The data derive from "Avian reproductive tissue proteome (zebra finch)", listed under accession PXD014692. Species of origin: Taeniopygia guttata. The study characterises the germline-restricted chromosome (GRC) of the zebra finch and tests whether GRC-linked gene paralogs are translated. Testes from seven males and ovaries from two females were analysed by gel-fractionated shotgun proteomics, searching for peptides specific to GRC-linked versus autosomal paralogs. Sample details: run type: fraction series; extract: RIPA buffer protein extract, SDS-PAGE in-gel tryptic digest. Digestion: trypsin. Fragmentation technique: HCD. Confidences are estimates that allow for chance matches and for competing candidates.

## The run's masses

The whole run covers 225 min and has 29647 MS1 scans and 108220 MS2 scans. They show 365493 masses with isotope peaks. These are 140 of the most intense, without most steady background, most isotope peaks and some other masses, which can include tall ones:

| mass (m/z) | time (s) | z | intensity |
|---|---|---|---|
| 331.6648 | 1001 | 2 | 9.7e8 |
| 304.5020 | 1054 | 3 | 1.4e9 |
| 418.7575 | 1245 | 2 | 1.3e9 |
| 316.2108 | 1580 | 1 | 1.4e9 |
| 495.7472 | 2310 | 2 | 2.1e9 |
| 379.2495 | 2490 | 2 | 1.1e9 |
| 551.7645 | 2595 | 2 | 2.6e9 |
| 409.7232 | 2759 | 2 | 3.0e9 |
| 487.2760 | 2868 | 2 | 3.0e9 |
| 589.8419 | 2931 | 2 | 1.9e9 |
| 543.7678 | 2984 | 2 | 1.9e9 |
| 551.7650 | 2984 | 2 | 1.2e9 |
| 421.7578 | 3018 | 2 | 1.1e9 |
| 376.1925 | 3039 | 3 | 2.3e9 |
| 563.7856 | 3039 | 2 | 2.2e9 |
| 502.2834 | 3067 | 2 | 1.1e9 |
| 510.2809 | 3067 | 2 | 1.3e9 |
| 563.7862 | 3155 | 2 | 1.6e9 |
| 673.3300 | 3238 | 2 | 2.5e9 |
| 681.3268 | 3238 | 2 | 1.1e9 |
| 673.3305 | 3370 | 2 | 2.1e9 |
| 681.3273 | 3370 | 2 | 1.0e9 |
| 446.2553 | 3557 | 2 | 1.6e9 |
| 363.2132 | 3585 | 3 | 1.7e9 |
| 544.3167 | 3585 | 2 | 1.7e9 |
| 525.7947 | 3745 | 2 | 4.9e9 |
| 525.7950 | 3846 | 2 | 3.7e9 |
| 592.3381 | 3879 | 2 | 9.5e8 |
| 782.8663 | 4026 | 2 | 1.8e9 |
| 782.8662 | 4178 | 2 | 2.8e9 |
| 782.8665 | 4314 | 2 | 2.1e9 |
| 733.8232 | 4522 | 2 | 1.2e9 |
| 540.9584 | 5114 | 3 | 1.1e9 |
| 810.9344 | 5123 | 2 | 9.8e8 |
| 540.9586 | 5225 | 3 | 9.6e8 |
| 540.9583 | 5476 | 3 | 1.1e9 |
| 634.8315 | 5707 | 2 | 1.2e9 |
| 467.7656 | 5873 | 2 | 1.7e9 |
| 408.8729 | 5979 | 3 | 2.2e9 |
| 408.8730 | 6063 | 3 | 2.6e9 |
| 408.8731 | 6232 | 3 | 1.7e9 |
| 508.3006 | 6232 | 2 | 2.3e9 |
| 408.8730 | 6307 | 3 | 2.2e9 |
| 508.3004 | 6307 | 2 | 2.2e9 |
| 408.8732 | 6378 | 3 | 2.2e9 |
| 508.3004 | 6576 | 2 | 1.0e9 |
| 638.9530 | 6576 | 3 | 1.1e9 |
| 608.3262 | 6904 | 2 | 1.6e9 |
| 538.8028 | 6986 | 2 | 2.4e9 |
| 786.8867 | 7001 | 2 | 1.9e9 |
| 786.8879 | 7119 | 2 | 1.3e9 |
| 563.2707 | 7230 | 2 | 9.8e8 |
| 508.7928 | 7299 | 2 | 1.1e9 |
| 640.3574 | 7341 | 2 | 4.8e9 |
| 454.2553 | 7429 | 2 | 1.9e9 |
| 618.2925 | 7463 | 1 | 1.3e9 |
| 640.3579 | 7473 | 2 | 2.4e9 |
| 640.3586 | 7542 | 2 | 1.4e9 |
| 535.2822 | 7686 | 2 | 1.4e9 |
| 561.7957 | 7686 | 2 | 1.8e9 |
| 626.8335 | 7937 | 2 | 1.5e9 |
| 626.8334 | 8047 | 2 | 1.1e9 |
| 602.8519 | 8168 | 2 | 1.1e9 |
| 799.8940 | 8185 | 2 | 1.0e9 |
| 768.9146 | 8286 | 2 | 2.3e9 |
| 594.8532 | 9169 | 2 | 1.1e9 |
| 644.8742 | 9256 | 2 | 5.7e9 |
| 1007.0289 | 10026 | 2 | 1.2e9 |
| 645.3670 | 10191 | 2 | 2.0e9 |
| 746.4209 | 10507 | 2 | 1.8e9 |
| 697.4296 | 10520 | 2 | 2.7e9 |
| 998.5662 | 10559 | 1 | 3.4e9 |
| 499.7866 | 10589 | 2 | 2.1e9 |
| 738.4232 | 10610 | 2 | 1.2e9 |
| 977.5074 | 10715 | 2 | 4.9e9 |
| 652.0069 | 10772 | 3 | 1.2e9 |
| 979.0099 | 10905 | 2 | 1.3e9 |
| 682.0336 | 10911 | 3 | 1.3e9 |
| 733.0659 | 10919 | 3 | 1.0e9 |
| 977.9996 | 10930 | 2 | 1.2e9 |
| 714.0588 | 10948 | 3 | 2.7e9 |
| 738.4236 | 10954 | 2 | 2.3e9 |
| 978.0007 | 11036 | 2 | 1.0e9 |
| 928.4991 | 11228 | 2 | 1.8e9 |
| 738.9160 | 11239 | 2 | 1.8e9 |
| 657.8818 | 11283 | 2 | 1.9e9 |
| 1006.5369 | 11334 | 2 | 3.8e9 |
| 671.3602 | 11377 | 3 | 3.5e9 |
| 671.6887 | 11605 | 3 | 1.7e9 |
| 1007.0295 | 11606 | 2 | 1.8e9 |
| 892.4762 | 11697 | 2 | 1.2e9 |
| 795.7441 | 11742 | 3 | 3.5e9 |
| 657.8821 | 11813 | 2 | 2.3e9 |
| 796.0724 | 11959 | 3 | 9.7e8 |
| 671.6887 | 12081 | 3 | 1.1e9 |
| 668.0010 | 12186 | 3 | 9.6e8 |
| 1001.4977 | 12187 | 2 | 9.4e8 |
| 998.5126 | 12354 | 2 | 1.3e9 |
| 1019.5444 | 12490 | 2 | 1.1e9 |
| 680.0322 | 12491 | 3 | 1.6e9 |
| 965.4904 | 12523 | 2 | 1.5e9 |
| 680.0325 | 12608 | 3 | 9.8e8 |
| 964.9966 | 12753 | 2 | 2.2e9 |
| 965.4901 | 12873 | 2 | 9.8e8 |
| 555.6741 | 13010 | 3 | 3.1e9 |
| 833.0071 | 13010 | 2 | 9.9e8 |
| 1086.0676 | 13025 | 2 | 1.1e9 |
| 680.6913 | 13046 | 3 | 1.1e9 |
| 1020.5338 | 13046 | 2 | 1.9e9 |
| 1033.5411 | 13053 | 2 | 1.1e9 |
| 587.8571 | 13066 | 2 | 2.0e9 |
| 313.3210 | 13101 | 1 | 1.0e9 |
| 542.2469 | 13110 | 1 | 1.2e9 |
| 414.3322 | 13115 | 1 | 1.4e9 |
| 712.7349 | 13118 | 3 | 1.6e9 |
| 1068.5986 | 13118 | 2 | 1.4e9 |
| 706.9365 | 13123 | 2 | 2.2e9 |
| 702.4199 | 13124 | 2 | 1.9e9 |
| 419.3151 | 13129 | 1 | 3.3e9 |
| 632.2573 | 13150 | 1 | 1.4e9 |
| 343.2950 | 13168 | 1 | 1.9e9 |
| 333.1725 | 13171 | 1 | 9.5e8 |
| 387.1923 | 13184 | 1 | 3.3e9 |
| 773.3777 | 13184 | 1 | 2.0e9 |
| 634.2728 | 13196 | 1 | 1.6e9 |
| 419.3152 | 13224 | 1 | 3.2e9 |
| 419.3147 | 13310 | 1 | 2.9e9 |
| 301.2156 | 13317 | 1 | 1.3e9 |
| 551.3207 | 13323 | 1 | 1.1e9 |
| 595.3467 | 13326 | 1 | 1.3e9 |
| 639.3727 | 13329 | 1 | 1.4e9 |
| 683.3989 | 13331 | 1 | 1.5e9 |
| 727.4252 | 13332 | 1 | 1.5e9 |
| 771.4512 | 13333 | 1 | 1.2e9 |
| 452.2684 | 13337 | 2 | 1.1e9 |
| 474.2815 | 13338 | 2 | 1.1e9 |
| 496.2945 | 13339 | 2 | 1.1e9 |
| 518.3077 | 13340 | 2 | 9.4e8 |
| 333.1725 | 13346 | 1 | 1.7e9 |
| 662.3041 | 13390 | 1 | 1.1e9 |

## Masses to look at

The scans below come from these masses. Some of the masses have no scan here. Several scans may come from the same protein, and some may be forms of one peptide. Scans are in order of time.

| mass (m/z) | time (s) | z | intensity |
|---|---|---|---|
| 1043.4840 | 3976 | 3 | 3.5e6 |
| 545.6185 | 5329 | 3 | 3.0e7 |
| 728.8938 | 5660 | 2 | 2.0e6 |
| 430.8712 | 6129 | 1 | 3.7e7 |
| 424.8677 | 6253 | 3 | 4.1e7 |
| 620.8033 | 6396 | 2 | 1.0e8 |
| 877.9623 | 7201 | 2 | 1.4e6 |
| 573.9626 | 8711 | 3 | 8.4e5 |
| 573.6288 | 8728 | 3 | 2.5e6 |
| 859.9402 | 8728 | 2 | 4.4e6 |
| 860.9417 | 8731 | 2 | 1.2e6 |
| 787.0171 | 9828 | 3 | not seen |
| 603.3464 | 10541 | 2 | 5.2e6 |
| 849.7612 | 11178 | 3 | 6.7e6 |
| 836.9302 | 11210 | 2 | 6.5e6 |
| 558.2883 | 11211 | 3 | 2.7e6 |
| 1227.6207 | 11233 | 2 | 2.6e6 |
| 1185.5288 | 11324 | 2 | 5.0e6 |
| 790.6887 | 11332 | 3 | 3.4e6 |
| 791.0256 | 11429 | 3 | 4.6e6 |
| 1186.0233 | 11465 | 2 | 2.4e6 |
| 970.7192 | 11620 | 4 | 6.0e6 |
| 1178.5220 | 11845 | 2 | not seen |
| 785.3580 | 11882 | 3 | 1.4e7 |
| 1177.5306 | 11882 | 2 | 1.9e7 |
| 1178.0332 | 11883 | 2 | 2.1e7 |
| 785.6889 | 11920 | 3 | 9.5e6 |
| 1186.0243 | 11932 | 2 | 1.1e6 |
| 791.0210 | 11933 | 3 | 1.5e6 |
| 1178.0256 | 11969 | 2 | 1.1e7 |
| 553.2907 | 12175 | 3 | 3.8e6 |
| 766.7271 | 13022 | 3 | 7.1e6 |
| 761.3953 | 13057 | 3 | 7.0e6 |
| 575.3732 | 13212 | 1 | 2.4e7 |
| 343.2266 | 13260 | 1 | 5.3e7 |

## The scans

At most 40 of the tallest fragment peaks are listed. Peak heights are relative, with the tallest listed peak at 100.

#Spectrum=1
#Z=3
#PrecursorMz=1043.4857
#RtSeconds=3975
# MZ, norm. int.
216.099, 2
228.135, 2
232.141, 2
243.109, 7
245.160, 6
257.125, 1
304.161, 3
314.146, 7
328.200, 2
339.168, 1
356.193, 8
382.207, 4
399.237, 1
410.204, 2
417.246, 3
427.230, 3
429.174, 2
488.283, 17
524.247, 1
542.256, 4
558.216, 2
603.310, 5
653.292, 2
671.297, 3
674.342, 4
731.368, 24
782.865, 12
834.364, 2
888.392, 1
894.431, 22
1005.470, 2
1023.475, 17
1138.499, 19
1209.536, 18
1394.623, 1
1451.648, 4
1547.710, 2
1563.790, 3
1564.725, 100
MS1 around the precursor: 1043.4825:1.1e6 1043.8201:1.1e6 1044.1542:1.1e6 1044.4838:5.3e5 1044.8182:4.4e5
Likeliest peptide: GSVKDFQGFDANQDAEALYNAM[+15.9949]KGFGSDK via the M+2 peak, probability 55%; alternatively another sequence or form, probability 45%
Protein: Annexin (ANXA6, H0YRC2), if the peptide is right
Peak assignments: 410.204 b8++, 1023.475 y19++, 1394.623 b13+

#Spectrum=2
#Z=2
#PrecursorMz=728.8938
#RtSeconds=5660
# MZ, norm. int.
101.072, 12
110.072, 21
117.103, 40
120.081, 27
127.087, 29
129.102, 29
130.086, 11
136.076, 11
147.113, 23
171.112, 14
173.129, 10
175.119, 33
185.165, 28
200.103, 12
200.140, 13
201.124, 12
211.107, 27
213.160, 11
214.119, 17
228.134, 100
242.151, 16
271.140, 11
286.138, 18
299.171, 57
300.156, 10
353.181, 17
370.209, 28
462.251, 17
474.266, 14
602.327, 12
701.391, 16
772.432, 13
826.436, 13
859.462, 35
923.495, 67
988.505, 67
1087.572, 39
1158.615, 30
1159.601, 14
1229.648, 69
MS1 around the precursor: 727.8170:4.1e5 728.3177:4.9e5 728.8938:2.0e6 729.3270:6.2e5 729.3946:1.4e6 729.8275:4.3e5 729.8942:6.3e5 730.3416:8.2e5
Likeliest peptide: VQAAVESAVQGLER, probability 99%
Protein: Protein FAM136A (FAM136A, A0A674HMW5)
Peak assignments: 101.072 imm Q, 171.112 int AV, 175.119 y1+, 200.103 int QA, 200.140 a2+, 211.107 b2-NH3+, 228.134 b2+, 242.151 int AAV, 271.140 int QAA, 299.171 b3+, 300.156 int AVE, 353.181 b4-NH3+, 370.209 b4+, 474.266 y4+, 602.327 y5+, 701.391 y6+, 772.432 y7+, 859.462 y8+, 988.505 y9+, 1087.572 y10+, 1158.615 y11+, 1229.648 y12+

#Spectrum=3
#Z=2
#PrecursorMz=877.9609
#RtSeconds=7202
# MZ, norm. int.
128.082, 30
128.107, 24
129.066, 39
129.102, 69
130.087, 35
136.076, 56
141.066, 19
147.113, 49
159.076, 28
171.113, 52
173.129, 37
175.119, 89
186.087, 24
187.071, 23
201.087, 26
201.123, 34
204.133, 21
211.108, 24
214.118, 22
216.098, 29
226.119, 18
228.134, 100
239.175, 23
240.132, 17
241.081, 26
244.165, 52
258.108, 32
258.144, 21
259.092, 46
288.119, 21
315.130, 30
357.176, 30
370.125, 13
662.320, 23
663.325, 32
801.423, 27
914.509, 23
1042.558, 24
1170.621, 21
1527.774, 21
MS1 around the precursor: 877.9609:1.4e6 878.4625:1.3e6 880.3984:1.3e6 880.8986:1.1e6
Likeliest peptide: VQEEVQQISVELEPK, probability 99%
Protein: Phosphatidylinositol-4-phosphate 5-kinase type 1 gamma (PIP5K1C, A0A674GX13)
Peak assignments: 129.102 y1-H2O+, 130.087 y1-NH3+, 147.113 y1+, 211.108 b2-NH3+, 228.134 b2+, 244.165 y2+, 357.176 b3+, 801.423 y7+, 914.509 y8+, 1042.558 y9+, 1170.621 y10+, 1527.774 y13+

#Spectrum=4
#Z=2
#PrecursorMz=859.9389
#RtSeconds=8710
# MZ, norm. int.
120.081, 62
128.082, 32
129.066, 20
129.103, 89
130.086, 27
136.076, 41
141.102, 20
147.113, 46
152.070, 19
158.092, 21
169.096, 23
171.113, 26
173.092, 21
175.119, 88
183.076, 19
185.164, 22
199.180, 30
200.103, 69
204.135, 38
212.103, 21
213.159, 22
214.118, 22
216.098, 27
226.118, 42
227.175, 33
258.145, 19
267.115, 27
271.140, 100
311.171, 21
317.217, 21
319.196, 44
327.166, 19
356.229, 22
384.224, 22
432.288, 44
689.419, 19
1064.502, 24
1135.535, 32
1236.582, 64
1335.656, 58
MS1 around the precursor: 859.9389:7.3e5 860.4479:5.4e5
Likeliest peptide: AQAIVTAELEQFQDR, probability 99%
Protein: Protein FAM136A (FAM136A, A0A674HMW5)
Peak assignments: 120.081 imm F, 158.092 y1-NH3+, 175.119 y1+, 183.076 b2-NH3+, 200.103 b2+, 271.140 b3+, 356.229 a4+, 384.224 b4+, 1064.502 y8+, 1135.535 y9+, 1236.582 y10+, 1335.656 y11+

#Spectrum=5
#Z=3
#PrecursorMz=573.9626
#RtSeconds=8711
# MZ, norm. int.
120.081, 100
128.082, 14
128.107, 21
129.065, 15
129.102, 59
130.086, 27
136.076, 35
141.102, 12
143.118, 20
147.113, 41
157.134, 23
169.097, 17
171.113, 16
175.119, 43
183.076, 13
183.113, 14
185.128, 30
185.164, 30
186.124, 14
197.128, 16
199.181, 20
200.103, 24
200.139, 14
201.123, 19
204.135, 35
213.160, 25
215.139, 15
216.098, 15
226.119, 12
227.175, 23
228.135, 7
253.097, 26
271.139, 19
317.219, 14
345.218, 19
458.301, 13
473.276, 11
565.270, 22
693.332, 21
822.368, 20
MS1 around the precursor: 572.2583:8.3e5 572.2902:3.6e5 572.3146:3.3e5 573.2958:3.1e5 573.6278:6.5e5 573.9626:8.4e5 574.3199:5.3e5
Likeliest peptide: AQAIVTAELEQFQDR via the M+1 peak, probability 90%
Protein: Protein FAM136A (FAM136A, A0A674HMW5)
Peak assignments: 120.081 imm F, 175.119 y1+, 183.076 b2-NH3+, 200.103 b2+, 271.139 b3+, 565.270 y4+, 693.332 y5+, 822.368 y6+

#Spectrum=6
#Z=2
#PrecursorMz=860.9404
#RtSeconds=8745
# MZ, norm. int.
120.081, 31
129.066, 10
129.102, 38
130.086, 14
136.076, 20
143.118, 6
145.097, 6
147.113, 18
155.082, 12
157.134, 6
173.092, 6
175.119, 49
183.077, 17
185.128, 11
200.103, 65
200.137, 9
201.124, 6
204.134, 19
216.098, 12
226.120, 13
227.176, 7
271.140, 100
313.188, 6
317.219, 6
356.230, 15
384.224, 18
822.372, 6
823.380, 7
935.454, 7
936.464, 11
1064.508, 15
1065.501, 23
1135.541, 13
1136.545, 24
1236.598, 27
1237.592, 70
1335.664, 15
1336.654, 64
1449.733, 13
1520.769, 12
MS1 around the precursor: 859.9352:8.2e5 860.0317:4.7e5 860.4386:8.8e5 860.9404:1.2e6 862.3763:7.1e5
Likeliest peptide: AQAIVTAELEQFQDR via the M+2 peak, probability 99%
Protein: Protein FAM136A (FAM136A, A0A674HMW5)
Peak assignments: 120.081 imm F, 145.097 int TA-CO, 155.082 int TA-H2O, 157.134 int AI-CO, 173.092 int TA, 175.119 y1+, 183.077 b2-NH3+, 185.128 int AI, 200.103 b2+, 201.124 int VT, 271.140 b3+, 313.188 int QAI, 356.230 a4+, 384.224 b4+, 822.372 y6+, 823.380 y6+ 13C, 935.454 y7+, 936.464 y7+ 13C, 1064.508 y8+, 1135.541 y9+, 1136.545 y9+ 13C, 1236.598 y10+, 1237.592 y10+ 13C, 1335.664 y11+

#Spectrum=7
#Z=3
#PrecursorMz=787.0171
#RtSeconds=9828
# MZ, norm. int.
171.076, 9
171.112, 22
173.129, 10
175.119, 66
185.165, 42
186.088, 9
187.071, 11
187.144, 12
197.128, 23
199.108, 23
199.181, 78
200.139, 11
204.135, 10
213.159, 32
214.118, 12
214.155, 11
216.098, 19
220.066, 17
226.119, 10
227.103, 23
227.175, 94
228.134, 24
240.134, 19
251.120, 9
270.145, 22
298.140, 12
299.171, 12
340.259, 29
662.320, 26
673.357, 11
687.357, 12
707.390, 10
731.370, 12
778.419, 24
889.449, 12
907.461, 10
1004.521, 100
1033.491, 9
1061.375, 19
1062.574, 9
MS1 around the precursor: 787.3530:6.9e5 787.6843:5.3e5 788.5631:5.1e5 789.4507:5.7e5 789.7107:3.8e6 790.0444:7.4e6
Likeliest peptide: LC[+57.0215]GGDDDAAGEFFPEAAQVAYR, probability 90%
Protein: Annexin (ANXA6, H0YRC2)
Peak assignments: 175.119 y1+, 298.140 int PEA, 299.171 int AQV, 707.390 y6+, 778.419 y7+, 889.449 y8-H2O+, 907.461 y8+, 1004.521 y9+, 1061.375 b11+

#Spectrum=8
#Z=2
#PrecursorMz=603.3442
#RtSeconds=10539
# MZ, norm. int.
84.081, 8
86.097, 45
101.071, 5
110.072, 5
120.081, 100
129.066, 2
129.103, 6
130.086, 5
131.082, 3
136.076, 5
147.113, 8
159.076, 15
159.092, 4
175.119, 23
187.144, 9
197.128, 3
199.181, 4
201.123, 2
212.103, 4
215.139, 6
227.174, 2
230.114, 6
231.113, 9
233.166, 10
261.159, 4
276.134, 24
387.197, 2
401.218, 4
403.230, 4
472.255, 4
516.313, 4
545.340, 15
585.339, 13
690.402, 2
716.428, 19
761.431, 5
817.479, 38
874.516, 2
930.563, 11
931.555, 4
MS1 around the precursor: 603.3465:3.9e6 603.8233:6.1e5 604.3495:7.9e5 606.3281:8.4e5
Likeliest peptide: TGATLALMWLK via the M+1 peak, probability 90%
Protein: Glycolipid transfer protein (GLTP, H0ZAP4)
Peak assignments: 84.081 imm K-NH3, 86.097 imm L/I, 129.103 y1-H2O+, 130.086 y1-NH3+, 131.082 a2+, 147.113 y1+, 159.076 b2+, 159.092 imm W, 212.103 b3-H2O+, 230.114 b3+, 690.402 y5+, 761.431 y6+, 874.516 y7+

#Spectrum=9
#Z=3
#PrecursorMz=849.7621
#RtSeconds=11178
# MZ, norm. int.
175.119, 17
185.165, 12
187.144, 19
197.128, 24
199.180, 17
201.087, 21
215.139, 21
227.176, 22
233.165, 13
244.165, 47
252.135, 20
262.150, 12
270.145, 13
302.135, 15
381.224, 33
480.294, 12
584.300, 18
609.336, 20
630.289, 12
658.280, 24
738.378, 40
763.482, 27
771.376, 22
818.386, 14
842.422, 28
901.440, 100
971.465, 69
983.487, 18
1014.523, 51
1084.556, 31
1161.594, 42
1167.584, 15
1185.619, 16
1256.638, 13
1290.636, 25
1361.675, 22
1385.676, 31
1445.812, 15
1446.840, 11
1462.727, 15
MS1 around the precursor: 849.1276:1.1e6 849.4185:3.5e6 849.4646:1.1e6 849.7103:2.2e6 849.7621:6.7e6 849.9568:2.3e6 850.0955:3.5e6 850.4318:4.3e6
Likeliest peptide: unknown

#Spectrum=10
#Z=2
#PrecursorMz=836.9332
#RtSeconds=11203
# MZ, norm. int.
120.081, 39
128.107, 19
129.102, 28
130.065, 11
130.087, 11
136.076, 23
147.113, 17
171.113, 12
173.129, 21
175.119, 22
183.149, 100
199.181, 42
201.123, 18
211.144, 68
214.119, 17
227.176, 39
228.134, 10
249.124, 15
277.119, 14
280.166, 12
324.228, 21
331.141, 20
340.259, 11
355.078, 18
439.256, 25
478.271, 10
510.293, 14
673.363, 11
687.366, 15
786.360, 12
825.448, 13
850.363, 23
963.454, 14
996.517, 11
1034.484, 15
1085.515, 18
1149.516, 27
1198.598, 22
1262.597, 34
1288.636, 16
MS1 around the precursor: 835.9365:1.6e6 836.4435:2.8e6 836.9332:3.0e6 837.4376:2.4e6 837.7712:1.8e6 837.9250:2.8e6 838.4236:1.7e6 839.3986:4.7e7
Likeliest peptide: VTPILDAIYEM[+15.9949]YTK, probability 99%
Protein: Glycolipid transfer protein (GLTP, H0ZAP4)
Peak assignments: 129.102 y1-H2O+, 130.087 y1-NH3+, 136.076 imm Y, 147.113 y1+, 173.129 a2+, 201.123 b2+, 280.166 b3-H2O+, 324.228 int PIL, 439.256 int PILD, 510.293 int PILDA, 850.363 y6+, 963.454 y7+, 1034.484 y8+, 1085.515 y9-CH4SO+, 1149.516 y9+, 1198.598 y10-CH4SO+, 1262.597 y10+

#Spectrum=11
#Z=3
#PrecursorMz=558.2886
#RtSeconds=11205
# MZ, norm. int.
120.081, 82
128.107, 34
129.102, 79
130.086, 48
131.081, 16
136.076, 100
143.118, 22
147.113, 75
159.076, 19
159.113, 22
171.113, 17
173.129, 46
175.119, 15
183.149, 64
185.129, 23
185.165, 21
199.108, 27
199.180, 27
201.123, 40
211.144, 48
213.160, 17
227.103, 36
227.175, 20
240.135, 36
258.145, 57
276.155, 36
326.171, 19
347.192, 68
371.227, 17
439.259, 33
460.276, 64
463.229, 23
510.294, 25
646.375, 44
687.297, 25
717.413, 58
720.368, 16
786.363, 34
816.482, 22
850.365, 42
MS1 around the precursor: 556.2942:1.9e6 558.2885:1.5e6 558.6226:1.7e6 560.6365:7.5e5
Same neutral mass as scan 10, in a different charge state and at about the same time. Shared peaks include that scan's b2+, y1+ and y6+.
Likeliest peptide: VTPILDAIYEM[+15.9949]YTK, probability 90%
Protein: Glycolipid transfer protein (GLTP, H0ZAP4)
Peak assignments: 129.102 y1-H2O+, 130.086 y1-NH3+, 136.076 imm Y, 147.113 y1+, 173.129 a2+, 201.123 b2+, 510.294 int PILDA, 687.297 y5+, 786.363 y6-CH4SO+, 850.365 y6+

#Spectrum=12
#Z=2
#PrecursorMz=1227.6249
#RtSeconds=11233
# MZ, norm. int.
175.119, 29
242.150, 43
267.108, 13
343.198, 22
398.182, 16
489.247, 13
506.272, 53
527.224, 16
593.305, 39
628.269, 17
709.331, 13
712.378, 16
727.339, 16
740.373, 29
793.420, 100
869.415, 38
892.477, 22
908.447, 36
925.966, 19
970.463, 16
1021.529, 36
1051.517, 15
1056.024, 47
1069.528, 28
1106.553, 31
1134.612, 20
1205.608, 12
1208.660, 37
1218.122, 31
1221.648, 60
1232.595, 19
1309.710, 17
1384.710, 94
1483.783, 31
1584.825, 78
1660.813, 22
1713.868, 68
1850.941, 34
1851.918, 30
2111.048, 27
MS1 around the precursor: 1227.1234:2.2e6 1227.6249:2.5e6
Likeliest peptide: LQTPYHETVYSLLDSLSPAYR via the M+1 peak, probability 99%
Protein: GSK3B interacting protein (GSKIP, A0A674HI87)
Peak assignments: 175.119 y1+, 242.150 b2+, 267.108 int HE, 343.198 b3+, 398.182 int PYH, 489.247 y4-NH3+, 506.272 y4+, 527.224 int PYHE, 593.305 y5+, 628.269 int PYHET, 712.378 a6+, 727.339 int PYHETV, 740.373 b6+, 793.420 y7+, 869.415 b7+, 908.447 y8+, 925.966 y16++, 970.463 b8+, 1021.529 y9+, 1051.517 b9-H2O+, 1056.024 y18++, 1069.528 b9+, 1106.553 y19++, 1134.612 y10+, 1218.122 p-H2O++, 1221.648 y11+, 1232.595 b10+, 1384.710 y12+, 1483.783 y13+, 1584.825 y14+, 1660.813 b14+, 1713.868 y15+, 1850.941 y16+, 2111.048 y18+

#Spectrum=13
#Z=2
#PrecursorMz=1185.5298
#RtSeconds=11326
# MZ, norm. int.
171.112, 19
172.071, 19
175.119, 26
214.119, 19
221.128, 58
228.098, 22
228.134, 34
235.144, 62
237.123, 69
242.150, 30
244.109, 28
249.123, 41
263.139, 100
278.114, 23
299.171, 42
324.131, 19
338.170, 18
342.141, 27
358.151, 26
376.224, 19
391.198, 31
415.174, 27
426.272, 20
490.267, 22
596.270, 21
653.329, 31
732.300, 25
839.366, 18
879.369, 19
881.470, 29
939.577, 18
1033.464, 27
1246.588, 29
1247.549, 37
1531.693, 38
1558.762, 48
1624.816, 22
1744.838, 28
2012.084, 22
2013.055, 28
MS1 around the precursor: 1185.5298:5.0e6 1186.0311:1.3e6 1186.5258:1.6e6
Likeliest peptide: VYINYFDM[+15.9949]NAANVGWNGSTFA, probability 90%
Protein: Macrophage migration inhibitory factor (B5FYD1)
Peak assignments: 235.144 a2+, 237.123 y2+, 263.139 b2+, 338.170 y3+, 358.151 int GWN, 376.224 b3+, 391.198 int YIN, 415.174 int GWNG, 490.267 b4+, 596.270 y6+, 653.329 b5+, 839.366 y8+, 1247.549 b10+, 1531.693 b13+

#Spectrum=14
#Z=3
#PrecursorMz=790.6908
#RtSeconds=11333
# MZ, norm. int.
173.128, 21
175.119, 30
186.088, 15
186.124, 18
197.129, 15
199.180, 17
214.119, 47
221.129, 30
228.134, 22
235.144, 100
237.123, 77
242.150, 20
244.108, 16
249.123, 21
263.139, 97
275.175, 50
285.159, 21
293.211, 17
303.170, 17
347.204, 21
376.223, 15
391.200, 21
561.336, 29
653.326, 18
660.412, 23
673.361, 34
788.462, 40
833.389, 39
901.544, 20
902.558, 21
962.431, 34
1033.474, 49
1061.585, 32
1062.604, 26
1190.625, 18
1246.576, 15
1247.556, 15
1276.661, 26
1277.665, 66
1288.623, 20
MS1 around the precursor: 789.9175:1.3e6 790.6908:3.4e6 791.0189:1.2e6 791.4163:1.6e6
Same neutral mass as scan 13, at another charge and at about the same time. Recurring here: that scan's b2+, b3+, b5+ and y2+.
Likeliest peptide: VYINYFDM[+15.9949]NAANVGWNGSTFA, probability 90%
Protein: Macrophage migration inhibitory factor (B5FYD1)
Peak assignments: 235.144 a2+, 237.123 y2+, 263.139 b2+, 376.223 b3+, 391.200 int YIN, 653.326 b5+

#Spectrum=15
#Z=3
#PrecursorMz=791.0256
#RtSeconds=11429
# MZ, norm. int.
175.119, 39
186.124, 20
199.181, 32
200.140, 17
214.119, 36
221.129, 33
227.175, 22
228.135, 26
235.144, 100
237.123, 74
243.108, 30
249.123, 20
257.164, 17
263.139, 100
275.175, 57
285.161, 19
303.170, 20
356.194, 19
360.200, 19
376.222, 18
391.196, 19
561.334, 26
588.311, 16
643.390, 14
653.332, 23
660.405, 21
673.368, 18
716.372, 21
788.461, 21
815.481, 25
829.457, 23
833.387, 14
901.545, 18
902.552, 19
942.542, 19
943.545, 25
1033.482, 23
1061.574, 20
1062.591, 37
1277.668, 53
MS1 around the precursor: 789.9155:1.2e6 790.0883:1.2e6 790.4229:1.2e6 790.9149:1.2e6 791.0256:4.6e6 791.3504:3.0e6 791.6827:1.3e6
Likeliest peptide: VYINYFDM[+15.9949]NAANVGWNGSTFA via the M+1 peak, probability 40%; alternatively VYINYFDMNAANVGW[+15.9949]NGSTFA via the M+1 peak, probability 10%; alternatively VYINYFDM[+15.9949]NAANVGWN[+0.9840]GSTFA, probability 5%; alternatively another sequence or form, probability 45%
Protein: Macrophage migration inhibitory factor (B5FYD1), if the peptide is right
Peak assignments under the best match: 235.144 a2+, 237.123 y2+, 263.139 b2+, 356.194 int AANV, 376.222 b3+, 391.196 int YIN, 653.332 b5+

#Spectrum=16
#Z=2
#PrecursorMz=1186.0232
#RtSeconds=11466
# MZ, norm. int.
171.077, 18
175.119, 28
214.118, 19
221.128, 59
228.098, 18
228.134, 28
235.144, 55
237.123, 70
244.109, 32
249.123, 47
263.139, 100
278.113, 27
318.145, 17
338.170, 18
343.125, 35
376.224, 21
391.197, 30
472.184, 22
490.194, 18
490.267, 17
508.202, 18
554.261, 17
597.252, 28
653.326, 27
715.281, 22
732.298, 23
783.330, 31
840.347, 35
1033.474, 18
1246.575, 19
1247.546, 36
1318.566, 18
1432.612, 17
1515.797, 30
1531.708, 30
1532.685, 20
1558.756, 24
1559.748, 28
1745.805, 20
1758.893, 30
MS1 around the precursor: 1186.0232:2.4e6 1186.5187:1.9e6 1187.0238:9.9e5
Relative to scan 14, this peptide measures about 0.98 Da heavier. Recurring here: that scan's b2+, b3+, b5+ and y2+.
Likeliest peptide: VYINYFDM[+15.9949]NAANVGWN[+0.9840]GSTFA, probability 95%
Protein: Macrophage migration inhibitory factor (B5FYD1)
Peak assignments: 214.118 int NV, 221.128 int TF-CO, 228.134 int IN, 235.144 a2+, 237.123 y2+, 244.109 int GW, 249.123 int TF, 263.139 b2+, 278.113 int NY, 338.170 y3+, 376.224 b3+, 391.197 int YIN, 490.267 b4+, 554.261 int YINY, 597.252 y6+, 653.326 b5+, 783.330 y7+, 840.347 y8+, 1247.546 b10+, 1318.566 b11+, 1432.612 b12+, 1531.708 b13+

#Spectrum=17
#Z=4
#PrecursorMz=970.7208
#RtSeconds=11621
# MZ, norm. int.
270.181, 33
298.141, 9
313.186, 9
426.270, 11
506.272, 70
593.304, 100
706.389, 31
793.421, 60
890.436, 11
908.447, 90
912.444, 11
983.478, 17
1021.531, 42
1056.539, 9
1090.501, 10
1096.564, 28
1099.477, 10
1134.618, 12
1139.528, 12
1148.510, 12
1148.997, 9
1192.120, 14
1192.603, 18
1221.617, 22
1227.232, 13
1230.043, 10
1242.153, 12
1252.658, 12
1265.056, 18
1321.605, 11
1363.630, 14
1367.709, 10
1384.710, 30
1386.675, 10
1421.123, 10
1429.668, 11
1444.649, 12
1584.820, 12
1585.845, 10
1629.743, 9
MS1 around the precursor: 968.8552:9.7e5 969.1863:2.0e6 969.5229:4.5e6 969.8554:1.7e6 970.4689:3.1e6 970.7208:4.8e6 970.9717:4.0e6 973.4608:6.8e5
Likeliest peptide: VVAYDFDQTDDRLQTPYHETVYSLLDSLSPAYR via the M+2 peak, probability 75%; alternatively VVAYDFDQTDDRLQ[+0.9840]TPYHETVYSLLDSLSPAYR via the M+1 peak, probability 5%; alternatively VVAYDFDQ[+0.9840]TDDRLQTPYHETVYSLLDSLSPAYR via the M+1 peak, probability 5%
A deamidated peptide is hard to tell from a heavier isotope of the unmodified one.
Protein: GSK3B interacting protein (GSKIP, A0A674HI87)
Peak assignments under the best match: 270.181 b3+, 506.272 y4+, 593.304 y5+, 706.389 y6+, 793.421 y7+, 890.436 y8-H2O+, 908.447 y8+, 1021.531 y9+, 1134.618 y10+, 1363.630 b23-H2O++, 1384.710 y12+, 1584.820 y14+

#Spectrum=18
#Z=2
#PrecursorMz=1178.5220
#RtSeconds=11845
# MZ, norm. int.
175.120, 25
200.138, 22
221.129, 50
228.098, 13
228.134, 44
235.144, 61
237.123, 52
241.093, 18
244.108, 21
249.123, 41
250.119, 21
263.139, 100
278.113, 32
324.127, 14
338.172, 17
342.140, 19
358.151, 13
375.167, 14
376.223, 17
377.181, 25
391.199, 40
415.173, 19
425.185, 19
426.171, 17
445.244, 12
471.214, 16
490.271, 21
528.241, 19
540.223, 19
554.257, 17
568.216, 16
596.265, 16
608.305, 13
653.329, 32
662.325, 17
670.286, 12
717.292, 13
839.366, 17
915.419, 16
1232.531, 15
Likeliest peptide: VYINYFDMN[+0.9840]AANVGWNGSTFA via the M+1 peak, probability 80%; alternatively VYINYFDMNAAN[+0.9840]VGWNGSTFA via the M+1 peak, probability 10%
Protein: Macrophage migration inhibitory factor (B5FYD1)
Peak assignments under the best match: 235.144 a2+, 237.123 y2+, 263.139 b2+, 338.172 y3+, 358.151 int GWN, 376.223 b3+, 391.199 int YIN, 415.173 int GWNG, 425.185 int NYF, 490.271 b4+, 554.257 int YINY, 596.265 y6+, 653.329 b5+, 839.366 y8+, 915.419 b7+, 1232.531 b10+

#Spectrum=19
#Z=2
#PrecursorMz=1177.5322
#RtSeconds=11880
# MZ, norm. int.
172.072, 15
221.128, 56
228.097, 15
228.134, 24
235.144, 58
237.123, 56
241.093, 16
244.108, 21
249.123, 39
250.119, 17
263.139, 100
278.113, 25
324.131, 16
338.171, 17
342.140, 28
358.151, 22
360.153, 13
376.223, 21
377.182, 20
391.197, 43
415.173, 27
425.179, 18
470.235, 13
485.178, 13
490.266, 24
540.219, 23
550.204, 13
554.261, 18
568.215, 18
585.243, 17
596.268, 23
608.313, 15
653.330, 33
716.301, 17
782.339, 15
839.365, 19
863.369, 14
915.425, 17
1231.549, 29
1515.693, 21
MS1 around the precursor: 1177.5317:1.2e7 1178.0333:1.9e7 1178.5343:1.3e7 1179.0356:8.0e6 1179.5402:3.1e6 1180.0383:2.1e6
Compared with scan 13, this peptide measures about 16.00 Da lighter. Shared peaks include scan 13's b2+, b3+, b4+, b5+, y2+, y3+, y6+ and y8+. Moved by the same mass: that scan's b10+ to 1231.549, b13+ to 1515.693.
Likeliest peptide: VYINYFDMNAANVGWNGSTFA, probability 99%
Protein: Macrophage migration inhibitory factor (B5FYD1)
Peak assignments: 172.072 int NG, 221.128 int TF-CO, 228.134 int IN, 235.144 a2+, 237.123 y2+, 244.108 int GW, 249.123 int TF, 250.119 int NY-CO, 263.139 b2+, 278.113 int NY, 338.171 y3+, 358.151 int GWN, 360.153 int NGST, 376.223 b3+, 391.197 int YIN, 415.173 int GWNG, 425.179 int NYF, 490.266 b4+, 554.261 int YINY, 596.268 y6+, 653.330 b5+, 839.365 y8+, 915.425 b7+, 1231.549 b10+, 1515.693 b13+

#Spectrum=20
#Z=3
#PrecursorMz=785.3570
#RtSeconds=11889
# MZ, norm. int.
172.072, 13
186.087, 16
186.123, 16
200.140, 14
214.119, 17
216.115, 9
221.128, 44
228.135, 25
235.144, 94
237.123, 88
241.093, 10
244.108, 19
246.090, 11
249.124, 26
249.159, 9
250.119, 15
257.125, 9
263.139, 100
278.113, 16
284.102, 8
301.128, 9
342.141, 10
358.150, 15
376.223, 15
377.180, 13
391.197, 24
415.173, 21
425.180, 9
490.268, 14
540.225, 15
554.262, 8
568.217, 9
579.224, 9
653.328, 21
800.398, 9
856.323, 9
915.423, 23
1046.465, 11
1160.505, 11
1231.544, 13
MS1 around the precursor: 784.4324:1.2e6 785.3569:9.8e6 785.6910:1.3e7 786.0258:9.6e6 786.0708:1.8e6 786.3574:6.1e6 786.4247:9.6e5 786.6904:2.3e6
Same neutral mass as scan 19, at another charge and at about the same time. The peaks in common include scan 19's b2+, b3+, b4+, b5+, b7+, b10+ and y2+.
Likeliest peptide: VYINYFDMNAANVGWNGSTFA, probability 99%
Protein: Macrophage migration inhibitory factor (B5FYD1)
Peak assignments: 172.072 int NG, 186.087 int NA, 186.123 int NV-CO, 200.140 int IN-CO, 214.119 int NV, 216.115 int GW-CO, 221.128 int TF-CO, 228.135 int IN, 235.144 a2+, 237.123 y2+, 244.108 int GW, 246.090 int MN, 249.124 int TF, 250.119 int NY-CO, 257.125 int NAA, 263.139 b2+, 278.113 int NY, 301.128 int WN, 358.150 int GWN, 376.223 b3+, 391.197 int YIN, 415.173 int GWNG, 425.180 int NYF, 490.268 b4+, 554.262 int YINY, 653.328 b5+, 800.398 b6+, 915.423 b7+, 1046.465 b8+, 1160.505 b9+, 1231.544 b10+

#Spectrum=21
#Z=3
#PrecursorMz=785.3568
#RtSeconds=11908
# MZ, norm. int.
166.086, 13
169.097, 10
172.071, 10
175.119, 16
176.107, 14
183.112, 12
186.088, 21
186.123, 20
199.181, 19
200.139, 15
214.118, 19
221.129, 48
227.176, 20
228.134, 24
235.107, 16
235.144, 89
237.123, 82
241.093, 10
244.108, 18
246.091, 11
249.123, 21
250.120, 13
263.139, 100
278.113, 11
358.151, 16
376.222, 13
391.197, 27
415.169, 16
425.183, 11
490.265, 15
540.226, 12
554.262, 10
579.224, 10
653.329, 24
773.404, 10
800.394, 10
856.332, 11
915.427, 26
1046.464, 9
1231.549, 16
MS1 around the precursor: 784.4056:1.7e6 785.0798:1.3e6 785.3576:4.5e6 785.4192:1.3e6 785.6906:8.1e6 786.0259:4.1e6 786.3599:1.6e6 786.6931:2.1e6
The same precursor as scan 20 and at about the same time. Shared peaks include scan 20's b3+, b4+, b5+, b6+, b7+, b8+, b10+ and y2+.
Likeliest peptide: VYINYFDMNAANVGWNGSTFA, probability 90%
Protein: Macrophage migration inhibitory factor (B5FYD1)
Peak assignments: 172.071 int NG, 186.088 int NA, 186.123 int NV-CO, 200.139 int IN-CO, 214.118 int NV, 221.129 int TF-CO, 228.134 int IN, 235.144 a2+, 237.123 y2+, 244.108 int GW, 246.091 int MN, 249.123 int TF, 250.120 int NY-CO, 263.139 b2+, 278.113 int NY, 358.151 int GWN, 376.222 b3+, 391.197 int YIN, 415.169 int GWNG, 425.183 int NYF, 490.265 b4+, 554.262 int YINY, 653.329 b5+, 800.394 b6+, 915.427 b7+, 1046.464 b8+, 1231.549 b10+

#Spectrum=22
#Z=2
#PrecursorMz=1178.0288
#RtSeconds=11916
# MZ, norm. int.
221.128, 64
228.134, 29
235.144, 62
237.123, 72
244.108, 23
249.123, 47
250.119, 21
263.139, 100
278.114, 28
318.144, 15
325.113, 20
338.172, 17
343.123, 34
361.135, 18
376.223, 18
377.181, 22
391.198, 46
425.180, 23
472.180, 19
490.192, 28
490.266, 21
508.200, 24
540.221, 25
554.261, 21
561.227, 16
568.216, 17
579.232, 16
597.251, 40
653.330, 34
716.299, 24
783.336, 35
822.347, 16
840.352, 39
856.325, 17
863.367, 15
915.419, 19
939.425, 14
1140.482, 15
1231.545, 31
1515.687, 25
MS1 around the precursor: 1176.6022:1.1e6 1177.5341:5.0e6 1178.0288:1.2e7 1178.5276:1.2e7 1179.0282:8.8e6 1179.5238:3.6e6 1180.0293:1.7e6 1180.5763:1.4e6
Relative to scan 19, the neutral mass is about 0.99 Da heavier. The peaks in common include scan 19's b3+, b4+, b5+, b7+, b10+, b13+, y2+ and y3+. Shifted by that mass: scan 19's y6+ to 597.251, y8+ to 840.352.
Likeliest peptide: VYINYFDMNAANVGWN[+0.9840]GSTFA, probability 95%
Protein: Macrophage migration inhibitory factor (B5FYD1)
Peak assignments: 221.128 int TF-CO, 228.134 int IN, 235.144 a2+, 237.123 y2+, 244.108 int GW, 249.123 int TF, 250.119 int NY-CO, 263.139 b2+, 278.114 int NY, 338.172 y3+, 361.135 int N[+0.9840]GST, 376.223 b3+, 391.198 int YIN, 425.180 int NYF, 490.266 b4+, 554.261 int YINY, 597.251 y6+, 653.330 b5+, 783.336 y7+, 822.347 y8-H2O+, 840.352 y8+, 915.419 b7+, 939.425 y9+, 1231.545 b10+, 1515.687 b13+

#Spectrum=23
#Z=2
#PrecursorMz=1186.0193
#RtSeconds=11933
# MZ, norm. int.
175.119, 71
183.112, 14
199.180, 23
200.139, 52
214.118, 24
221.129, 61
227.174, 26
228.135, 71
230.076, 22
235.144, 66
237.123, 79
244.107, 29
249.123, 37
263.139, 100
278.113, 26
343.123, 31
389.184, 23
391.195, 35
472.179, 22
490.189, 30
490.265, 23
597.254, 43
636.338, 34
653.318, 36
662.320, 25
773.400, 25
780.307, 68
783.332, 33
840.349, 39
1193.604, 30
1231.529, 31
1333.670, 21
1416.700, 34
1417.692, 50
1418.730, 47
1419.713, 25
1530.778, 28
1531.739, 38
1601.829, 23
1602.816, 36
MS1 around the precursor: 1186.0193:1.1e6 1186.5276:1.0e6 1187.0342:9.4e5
The same precursor as scan 16, but 8 min later. The peaks in common include scan 16's b2+, b4+, b5+, y2+, y6+, y7+ and y8+.
Likeliest peptide: VYINYFDM[+15.9949]NAANVGWN[+0.9840]GSTFA, probability 85%; alternatively another sequence or form, probability 15%
Protein: Macrophage migration inhibitory factor (B5FYD1)
Peak assignments: 235.144 a2+, 237.123 y2+, 263.139 b2+, 391.195 int YIN, 490.265 b4+, 597.254 y6+, 653.318 b5+, 783.332 y7+, 840.349 y8+

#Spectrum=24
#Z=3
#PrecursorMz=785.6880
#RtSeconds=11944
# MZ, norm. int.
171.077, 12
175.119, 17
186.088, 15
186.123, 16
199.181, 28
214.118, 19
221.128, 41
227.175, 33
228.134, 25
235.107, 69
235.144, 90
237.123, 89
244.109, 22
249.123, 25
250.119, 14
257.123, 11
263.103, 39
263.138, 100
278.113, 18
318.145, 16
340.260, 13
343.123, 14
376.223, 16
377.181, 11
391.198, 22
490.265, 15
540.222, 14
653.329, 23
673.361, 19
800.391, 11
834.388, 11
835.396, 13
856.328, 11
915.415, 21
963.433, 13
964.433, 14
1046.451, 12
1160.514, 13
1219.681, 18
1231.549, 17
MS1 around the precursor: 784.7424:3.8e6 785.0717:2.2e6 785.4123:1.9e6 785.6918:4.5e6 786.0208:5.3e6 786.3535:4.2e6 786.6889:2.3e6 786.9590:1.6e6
The same neutral mass as scan 22, at another charge and at about the same time. Recurring here: scan 22's b2+, b3+, b4+, b5+, b7+, b10+ and y2+.
Likeliest peptide: VYINYFDMNAANVGWN[+0.9840]GSTFA, probability 50%; alternatively VYINYFDMNAANVGWNGSTFA via the M+1 peak, probability 30%; alternatively VYINYFDMNAAN[+0.9840]VGWNGSTFA, probability 10%
Protein: Macrophage migration inhibitory factor (B5FYD1)
Peak assignments under the best match: 186.088 int NA, 186.123 int NV-CO, 214.118 int NV, 221.128 int TF-CO, 228.134 int IN, 235.107 int FD-CO, 235.144 a2+, 237.123 y2+, 244.109 int GW, 249.123 int TF, 250.119 int NY-CO, 257.123 int NAA, 263.103 int FD, 263.138 b2+, 278.113 int NY, 376.223 b3+, 391.198 int YIN, 490.265 b4+, 653.329 b5+, 800.391 b6+, 915.415 b7+, 1046.451 b8+, 1160.514 b9+, 1231.549 b10+

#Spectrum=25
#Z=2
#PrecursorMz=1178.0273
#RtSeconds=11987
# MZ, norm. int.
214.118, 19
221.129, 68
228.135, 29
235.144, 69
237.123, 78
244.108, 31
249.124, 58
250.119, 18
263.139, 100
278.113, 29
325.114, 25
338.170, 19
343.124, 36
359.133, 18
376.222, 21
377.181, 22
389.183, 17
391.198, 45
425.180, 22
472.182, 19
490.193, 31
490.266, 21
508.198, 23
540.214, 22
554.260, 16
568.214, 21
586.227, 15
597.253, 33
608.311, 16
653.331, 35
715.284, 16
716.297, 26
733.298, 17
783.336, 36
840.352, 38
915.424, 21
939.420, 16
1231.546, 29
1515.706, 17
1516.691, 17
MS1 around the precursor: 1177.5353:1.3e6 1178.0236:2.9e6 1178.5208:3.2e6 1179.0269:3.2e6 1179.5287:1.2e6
The same precursor as scan 22. Shared peaks include that scan's b10+, b13+, y2+, y3+, y6+, y7+, y8+ and y9+.
Likeliest peptide: VYINYFDMNAANVGWN[+0.9840]GSTFA, probability 95%
Protein: Macrophage migration inhibitory factor (B5FYD1)
Peak assignments: 214.118 int NV, 221.129 int TF-CO, 228.135 int IN, 235.144 a2+, 237.123 y2+, 244.108 int GW, 249.124 int TF, 250.119 int NY-CO, 263.139 b2+, 278.113 int NY, 338.170 y3+, 359.133 int GWN[+0.9840], 376.222 b3+, 391.198 int YIN, 425.180 int NYF, 490.266 b4+, 554.260 int YINY, 597.253 y6+, 653.331 b5+, 783.336 y7+, 840.352 y8+, 915.424 b7+, 939.420 y9+, 1231.546 b10+, 1515.706 b13+

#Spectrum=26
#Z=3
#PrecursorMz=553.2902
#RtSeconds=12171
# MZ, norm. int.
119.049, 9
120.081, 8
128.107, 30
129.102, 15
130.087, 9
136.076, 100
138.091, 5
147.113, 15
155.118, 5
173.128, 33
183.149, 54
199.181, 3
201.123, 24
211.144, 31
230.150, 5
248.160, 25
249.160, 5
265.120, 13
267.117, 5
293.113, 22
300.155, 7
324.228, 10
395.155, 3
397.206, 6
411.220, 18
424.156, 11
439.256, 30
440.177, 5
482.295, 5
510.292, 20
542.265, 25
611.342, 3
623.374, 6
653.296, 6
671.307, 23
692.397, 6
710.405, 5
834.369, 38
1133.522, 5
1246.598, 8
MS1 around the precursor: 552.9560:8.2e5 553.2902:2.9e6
Likeliest peptide: VTPILDAIYEMYTK via the M+1 peak, probability 99%
Protein: Glycolipid transfer protein (GLTP, H0ZAP4)
Peak assignments: 129.102 y1-H2O+, 130.087 y1-NH3+, 136.076 imm Y, 147.113 y1+, 173.128 a2+, 183.149 int PI-CO, 201.123 b2+, 211.144 int PI, 230.150 y2-H2O+, 248.160 y2+, 265.120 int YT, 293.113 int YE, 300.155 int LDA, 324.228 int PIL, 411.220 y3+, 424.156 int YEM, 439.256 int PILD, 510.292 int PILDA, 542.265 y4+, 623.374 int PILDAI, 653.296 y5-H2O+, 671.307 y5+, 692.397 b7-H2O+, 710.405 b7+, 834.369 y6+, 1133.522 y9+, 1246.598 y10+

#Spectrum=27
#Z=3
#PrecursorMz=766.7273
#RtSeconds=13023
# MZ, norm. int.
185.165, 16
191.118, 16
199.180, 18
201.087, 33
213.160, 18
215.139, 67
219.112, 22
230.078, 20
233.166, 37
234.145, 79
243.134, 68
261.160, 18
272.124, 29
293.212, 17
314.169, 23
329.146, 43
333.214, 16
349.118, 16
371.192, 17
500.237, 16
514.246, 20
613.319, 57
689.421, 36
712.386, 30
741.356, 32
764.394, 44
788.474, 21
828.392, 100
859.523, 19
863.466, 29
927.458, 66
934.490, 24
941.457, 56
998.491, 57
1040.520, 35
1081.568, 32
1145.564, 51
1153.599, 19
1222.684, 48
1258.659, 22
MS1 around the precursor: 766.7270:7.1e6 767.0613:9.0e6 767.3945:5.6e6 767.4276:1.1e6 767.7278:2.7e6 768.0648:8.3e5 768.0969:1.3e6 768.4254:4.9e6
Likeliest peptide: LEAEAVVNDVLFAVSNM[+15.9949]FVSK, probability 99%
Protein: GSK3B interacting protein (GSKIP, A0A674HI87)
Peak assignments: 185.165 int VL-CO, 191.118 int FA-CO, 201.087 int EA, 213.160 int VL, 215.139 a2+, 219.112 int FA, 230.078 int ND, 233.166 int LF-CO, 234.145 y2+, 243.134 b2+, 261.160 int LF, 272.124 int AEA, 314.169 b3+, 329.146 int VND, 333.214 y3+, 349.118 int SNM[+15.9949], 371.192 int AEAV, 514.246 b5+, 613.319 b6+, 712.386 b7+, 741.356 y6+, 764.394 y7-CH4SO+, 828.392 y7+, 863.466 y8-CH4SO+, 927.458 y8+, 941.457 b9+, 998.491 y9+, 1040.520 b10+, 1081.568 y10-CH4SO+, 1145.564 y10+, 1153.599 b11+, 1258.659 y11+

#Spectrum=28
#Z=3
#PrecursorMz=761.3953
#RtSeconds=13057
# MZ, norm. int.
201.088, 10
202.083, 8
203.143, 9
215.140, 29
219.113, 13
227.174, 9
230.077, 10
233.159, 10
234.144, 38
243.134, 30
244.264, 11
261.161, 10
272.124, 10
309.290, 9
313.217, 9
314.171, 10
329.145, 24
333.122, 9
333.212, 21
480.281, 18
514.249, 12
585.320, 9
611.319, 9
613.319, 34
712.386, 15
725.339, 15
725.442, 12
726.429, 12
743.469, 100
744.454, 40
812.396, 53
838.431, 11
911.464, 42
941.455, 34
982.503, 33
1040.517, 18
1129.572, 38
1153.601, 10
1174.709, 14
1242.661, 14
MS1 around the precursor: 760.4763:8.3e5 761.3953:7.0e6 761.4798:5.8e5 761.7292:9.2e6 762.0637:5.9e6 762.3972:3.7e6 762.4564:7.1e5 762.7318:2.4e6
Relative to scan 27, this peptide measures about 16.00 Da lighter. Recurring here: that scan's b5+, b6+, b7+, b9+, b10+, b11+, y2+ and y3+. Shifted by that mass: that scan's y7+ to 812.396, y8+ to 911.464, y9+ to 982.503, y10+ to 1129.572, y11+ to 1242.661.
Likeliest peptide: LEAEAVVNDVLFAVSNMFVSK, probability 99%
Protein: GSK3B interacting protein (GSKIP, A0A674HI87)
Peak assignments: 201.088 int EA, 202.083 int SN, 215.140 a2+, 219.113 int FA, 230.077 int ND, 234.144 y2+, 243.134 b2+, 261.161 int LF, 272.124 int AEA, 314.171 b3+, 329.145 int VND, 333.122 int SNM, 333.212 y3+, 480.281 y4+, 514.249 b5+, 585.320 a6+, 611.319 y5+, 613.319 b6+, 712.386 b7+, 812.396 y7+, 911.464 y8+, 941.455 b9+, 982.503 y9+, 1040.517 b10+, 1129.572 y10+, 1153.601 b11+, 1242.661 y11+

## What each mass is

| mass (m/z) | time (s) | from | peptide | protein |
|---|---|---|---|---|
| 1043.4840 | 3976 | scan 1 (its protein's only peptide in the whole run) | GSVKDFQGFDANQDAEALYNAM[+15.9949]KGFGSDK via the M+2 peak (uncertain) | ANXA6, if the peptide is right (rests on one peptide) |
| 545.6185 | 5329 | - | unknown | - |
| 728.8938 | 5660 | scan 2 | VQAAVESAVQGLER | FAM136A |
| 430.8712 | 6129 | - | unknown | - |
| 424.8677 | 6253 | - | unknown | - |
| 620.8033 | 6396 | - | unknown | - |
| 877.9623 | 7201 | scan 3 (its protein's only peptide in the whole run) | VQEEVQQISVELEPK | PIP5K1C (rests on one peptide) |
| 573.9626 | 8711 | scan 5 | AQAIVTAELEQFQDR via the M+1 peak | FAM136A |
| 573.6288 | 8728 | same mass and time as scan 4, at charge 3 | AQAIVTAELEQFQDR | FAM136A |
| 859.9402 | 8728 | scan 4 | AQAIVTAELEQFQDR | FAM136A |
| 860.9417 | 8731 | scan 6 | AQAIVTAELEQFQDR via the M+2 peak | FAM136A |
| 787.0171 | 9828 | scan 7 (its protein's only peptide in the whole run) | LC[+57.0215]GGDDDAAGEFFPEAAQVAYR | ANXA6 (rests on one peptide) |
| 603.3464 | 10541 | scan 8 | TGATLALMWLK via the M+1 peak | GLTP |
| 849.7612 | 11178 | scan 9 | unknown | - |
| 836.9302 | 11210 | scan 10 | VTPILDAIYEM[+15.9949]YTK | GLTP |
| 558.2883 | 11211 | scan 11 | VTPILDAIYEM[+15.9949]YTK | GLTP |
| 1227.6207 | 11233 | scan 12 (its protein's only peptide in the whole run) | LQTPYHETVYSLLDSLSPAYR via the M+1 peak | GSKIP (rests on one peptide) |
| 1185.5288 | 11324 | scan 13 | VYINYFDM[+15.9949]NAANVGWNGSTFA | Macrophage migration inhibitory factor (B5FYD1) |
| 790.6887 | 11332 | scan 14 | VYINYFDM[+15.9949]NAANVGWNGSTFA | Macrophage migration inhibitory factor (B5FYD1) |
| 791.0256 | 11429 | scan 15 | VYINYFDM[+15.9949]NAANVGWNGSTFA via the M+1 peak (only a guess) | Macrophage migration inhibitory factor (B5FYD1), if the peptide is right |
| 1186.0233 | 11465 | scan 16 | VYINYFDM[+15.9949]NAANVGWN[+0.9840]GSTFA | Macrophage migration inhibitory factor (B5FYD1) |
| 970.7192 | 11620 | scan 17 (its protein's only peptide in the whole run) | VVAYDFDQTDDRLQTPYHETVYSLLDSLSPAYR via the M+2 peak (uncertain) | GSKIP (rests on one peptide) |
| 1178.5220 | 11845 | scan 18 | VYINYFDMN[+0.9840]AANVGWNGSTFA via the M+1 peak (uncertain) | Macrophage migration inhibitory factor (B5FYD1) |
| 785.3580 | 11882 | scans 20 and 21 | VYINYFDMNAANVGWNGSTFA | Macrophage migration inhibitory factor (B5FYD1) |
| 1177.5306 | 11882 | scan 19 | VYINYFDMNAANVGWNGSTFA | Macrophage migration inhibitory factor (B5FYD1) |
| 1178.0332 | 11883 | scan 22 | VYINYFDMNAANVGWN[+0.9840]GSTFA | Macrophage migration inhibitory factor (B5FYD1) |
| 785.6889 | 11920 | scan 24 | VYINYFDMNAANVGWN[+0.9840]GSTFA (modification uncertain) | Macrophage migration inhibitory factor (B5FYD1) |
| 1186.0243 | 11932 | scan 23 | VYINYFDM[+15.9949]NAANVGWN[+0.9840]GSTFA | Macrophage migration inhibitory factor (B5FYD1) |
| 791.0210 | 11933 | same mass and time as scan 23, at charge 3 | VYINYFDM[+15.9949]NAANVGWN[+0.9840]GSTFA | Macrophage migration inhibitory factor (B5FYD1) |
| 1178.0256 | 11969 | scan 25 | VYINYFDMNAANVGWN[+0.9840]GSTFA | Macrophage migration inhibitory factor (B5FYD1) |
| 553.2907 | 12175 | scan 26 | VTPILDAIYEMYTK via the M+1 peak | GLTP |
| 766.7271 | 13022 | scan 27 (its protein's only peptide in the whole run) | LEAEAVVNDVLFAVSNM[+15.9949]FVSK | GSKIP (rests on one peptide) |
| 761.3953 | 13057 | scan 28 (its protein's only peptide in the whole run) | LEAEAVVNDVLFAVSNMFVSK | GSKIP (rests on one peptide) |
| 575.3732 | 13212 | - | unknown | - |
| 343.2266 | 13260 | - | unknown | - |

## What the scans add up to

- Scans 2, 4, 5 and 6: 2 peptides of Protein FAM136A (FAM136A, A0A674HMW5). These scans cover residues 9-22 and 64-78 of its 138 residues.
- Scans 8, 10, 11 and 26: 2 peptides of Glycolipid transfer protein (GLTP, H0ZAP4). These scans cover residues 133-143 and 232-245 of its 254 residues.
- Scans 12, 17, 27 and 28: 3 peptides of GSK3B interacting protein (GSKIP, A0A674HI87). These scans cover residues 201-221 and 253-285 of its 305 residues.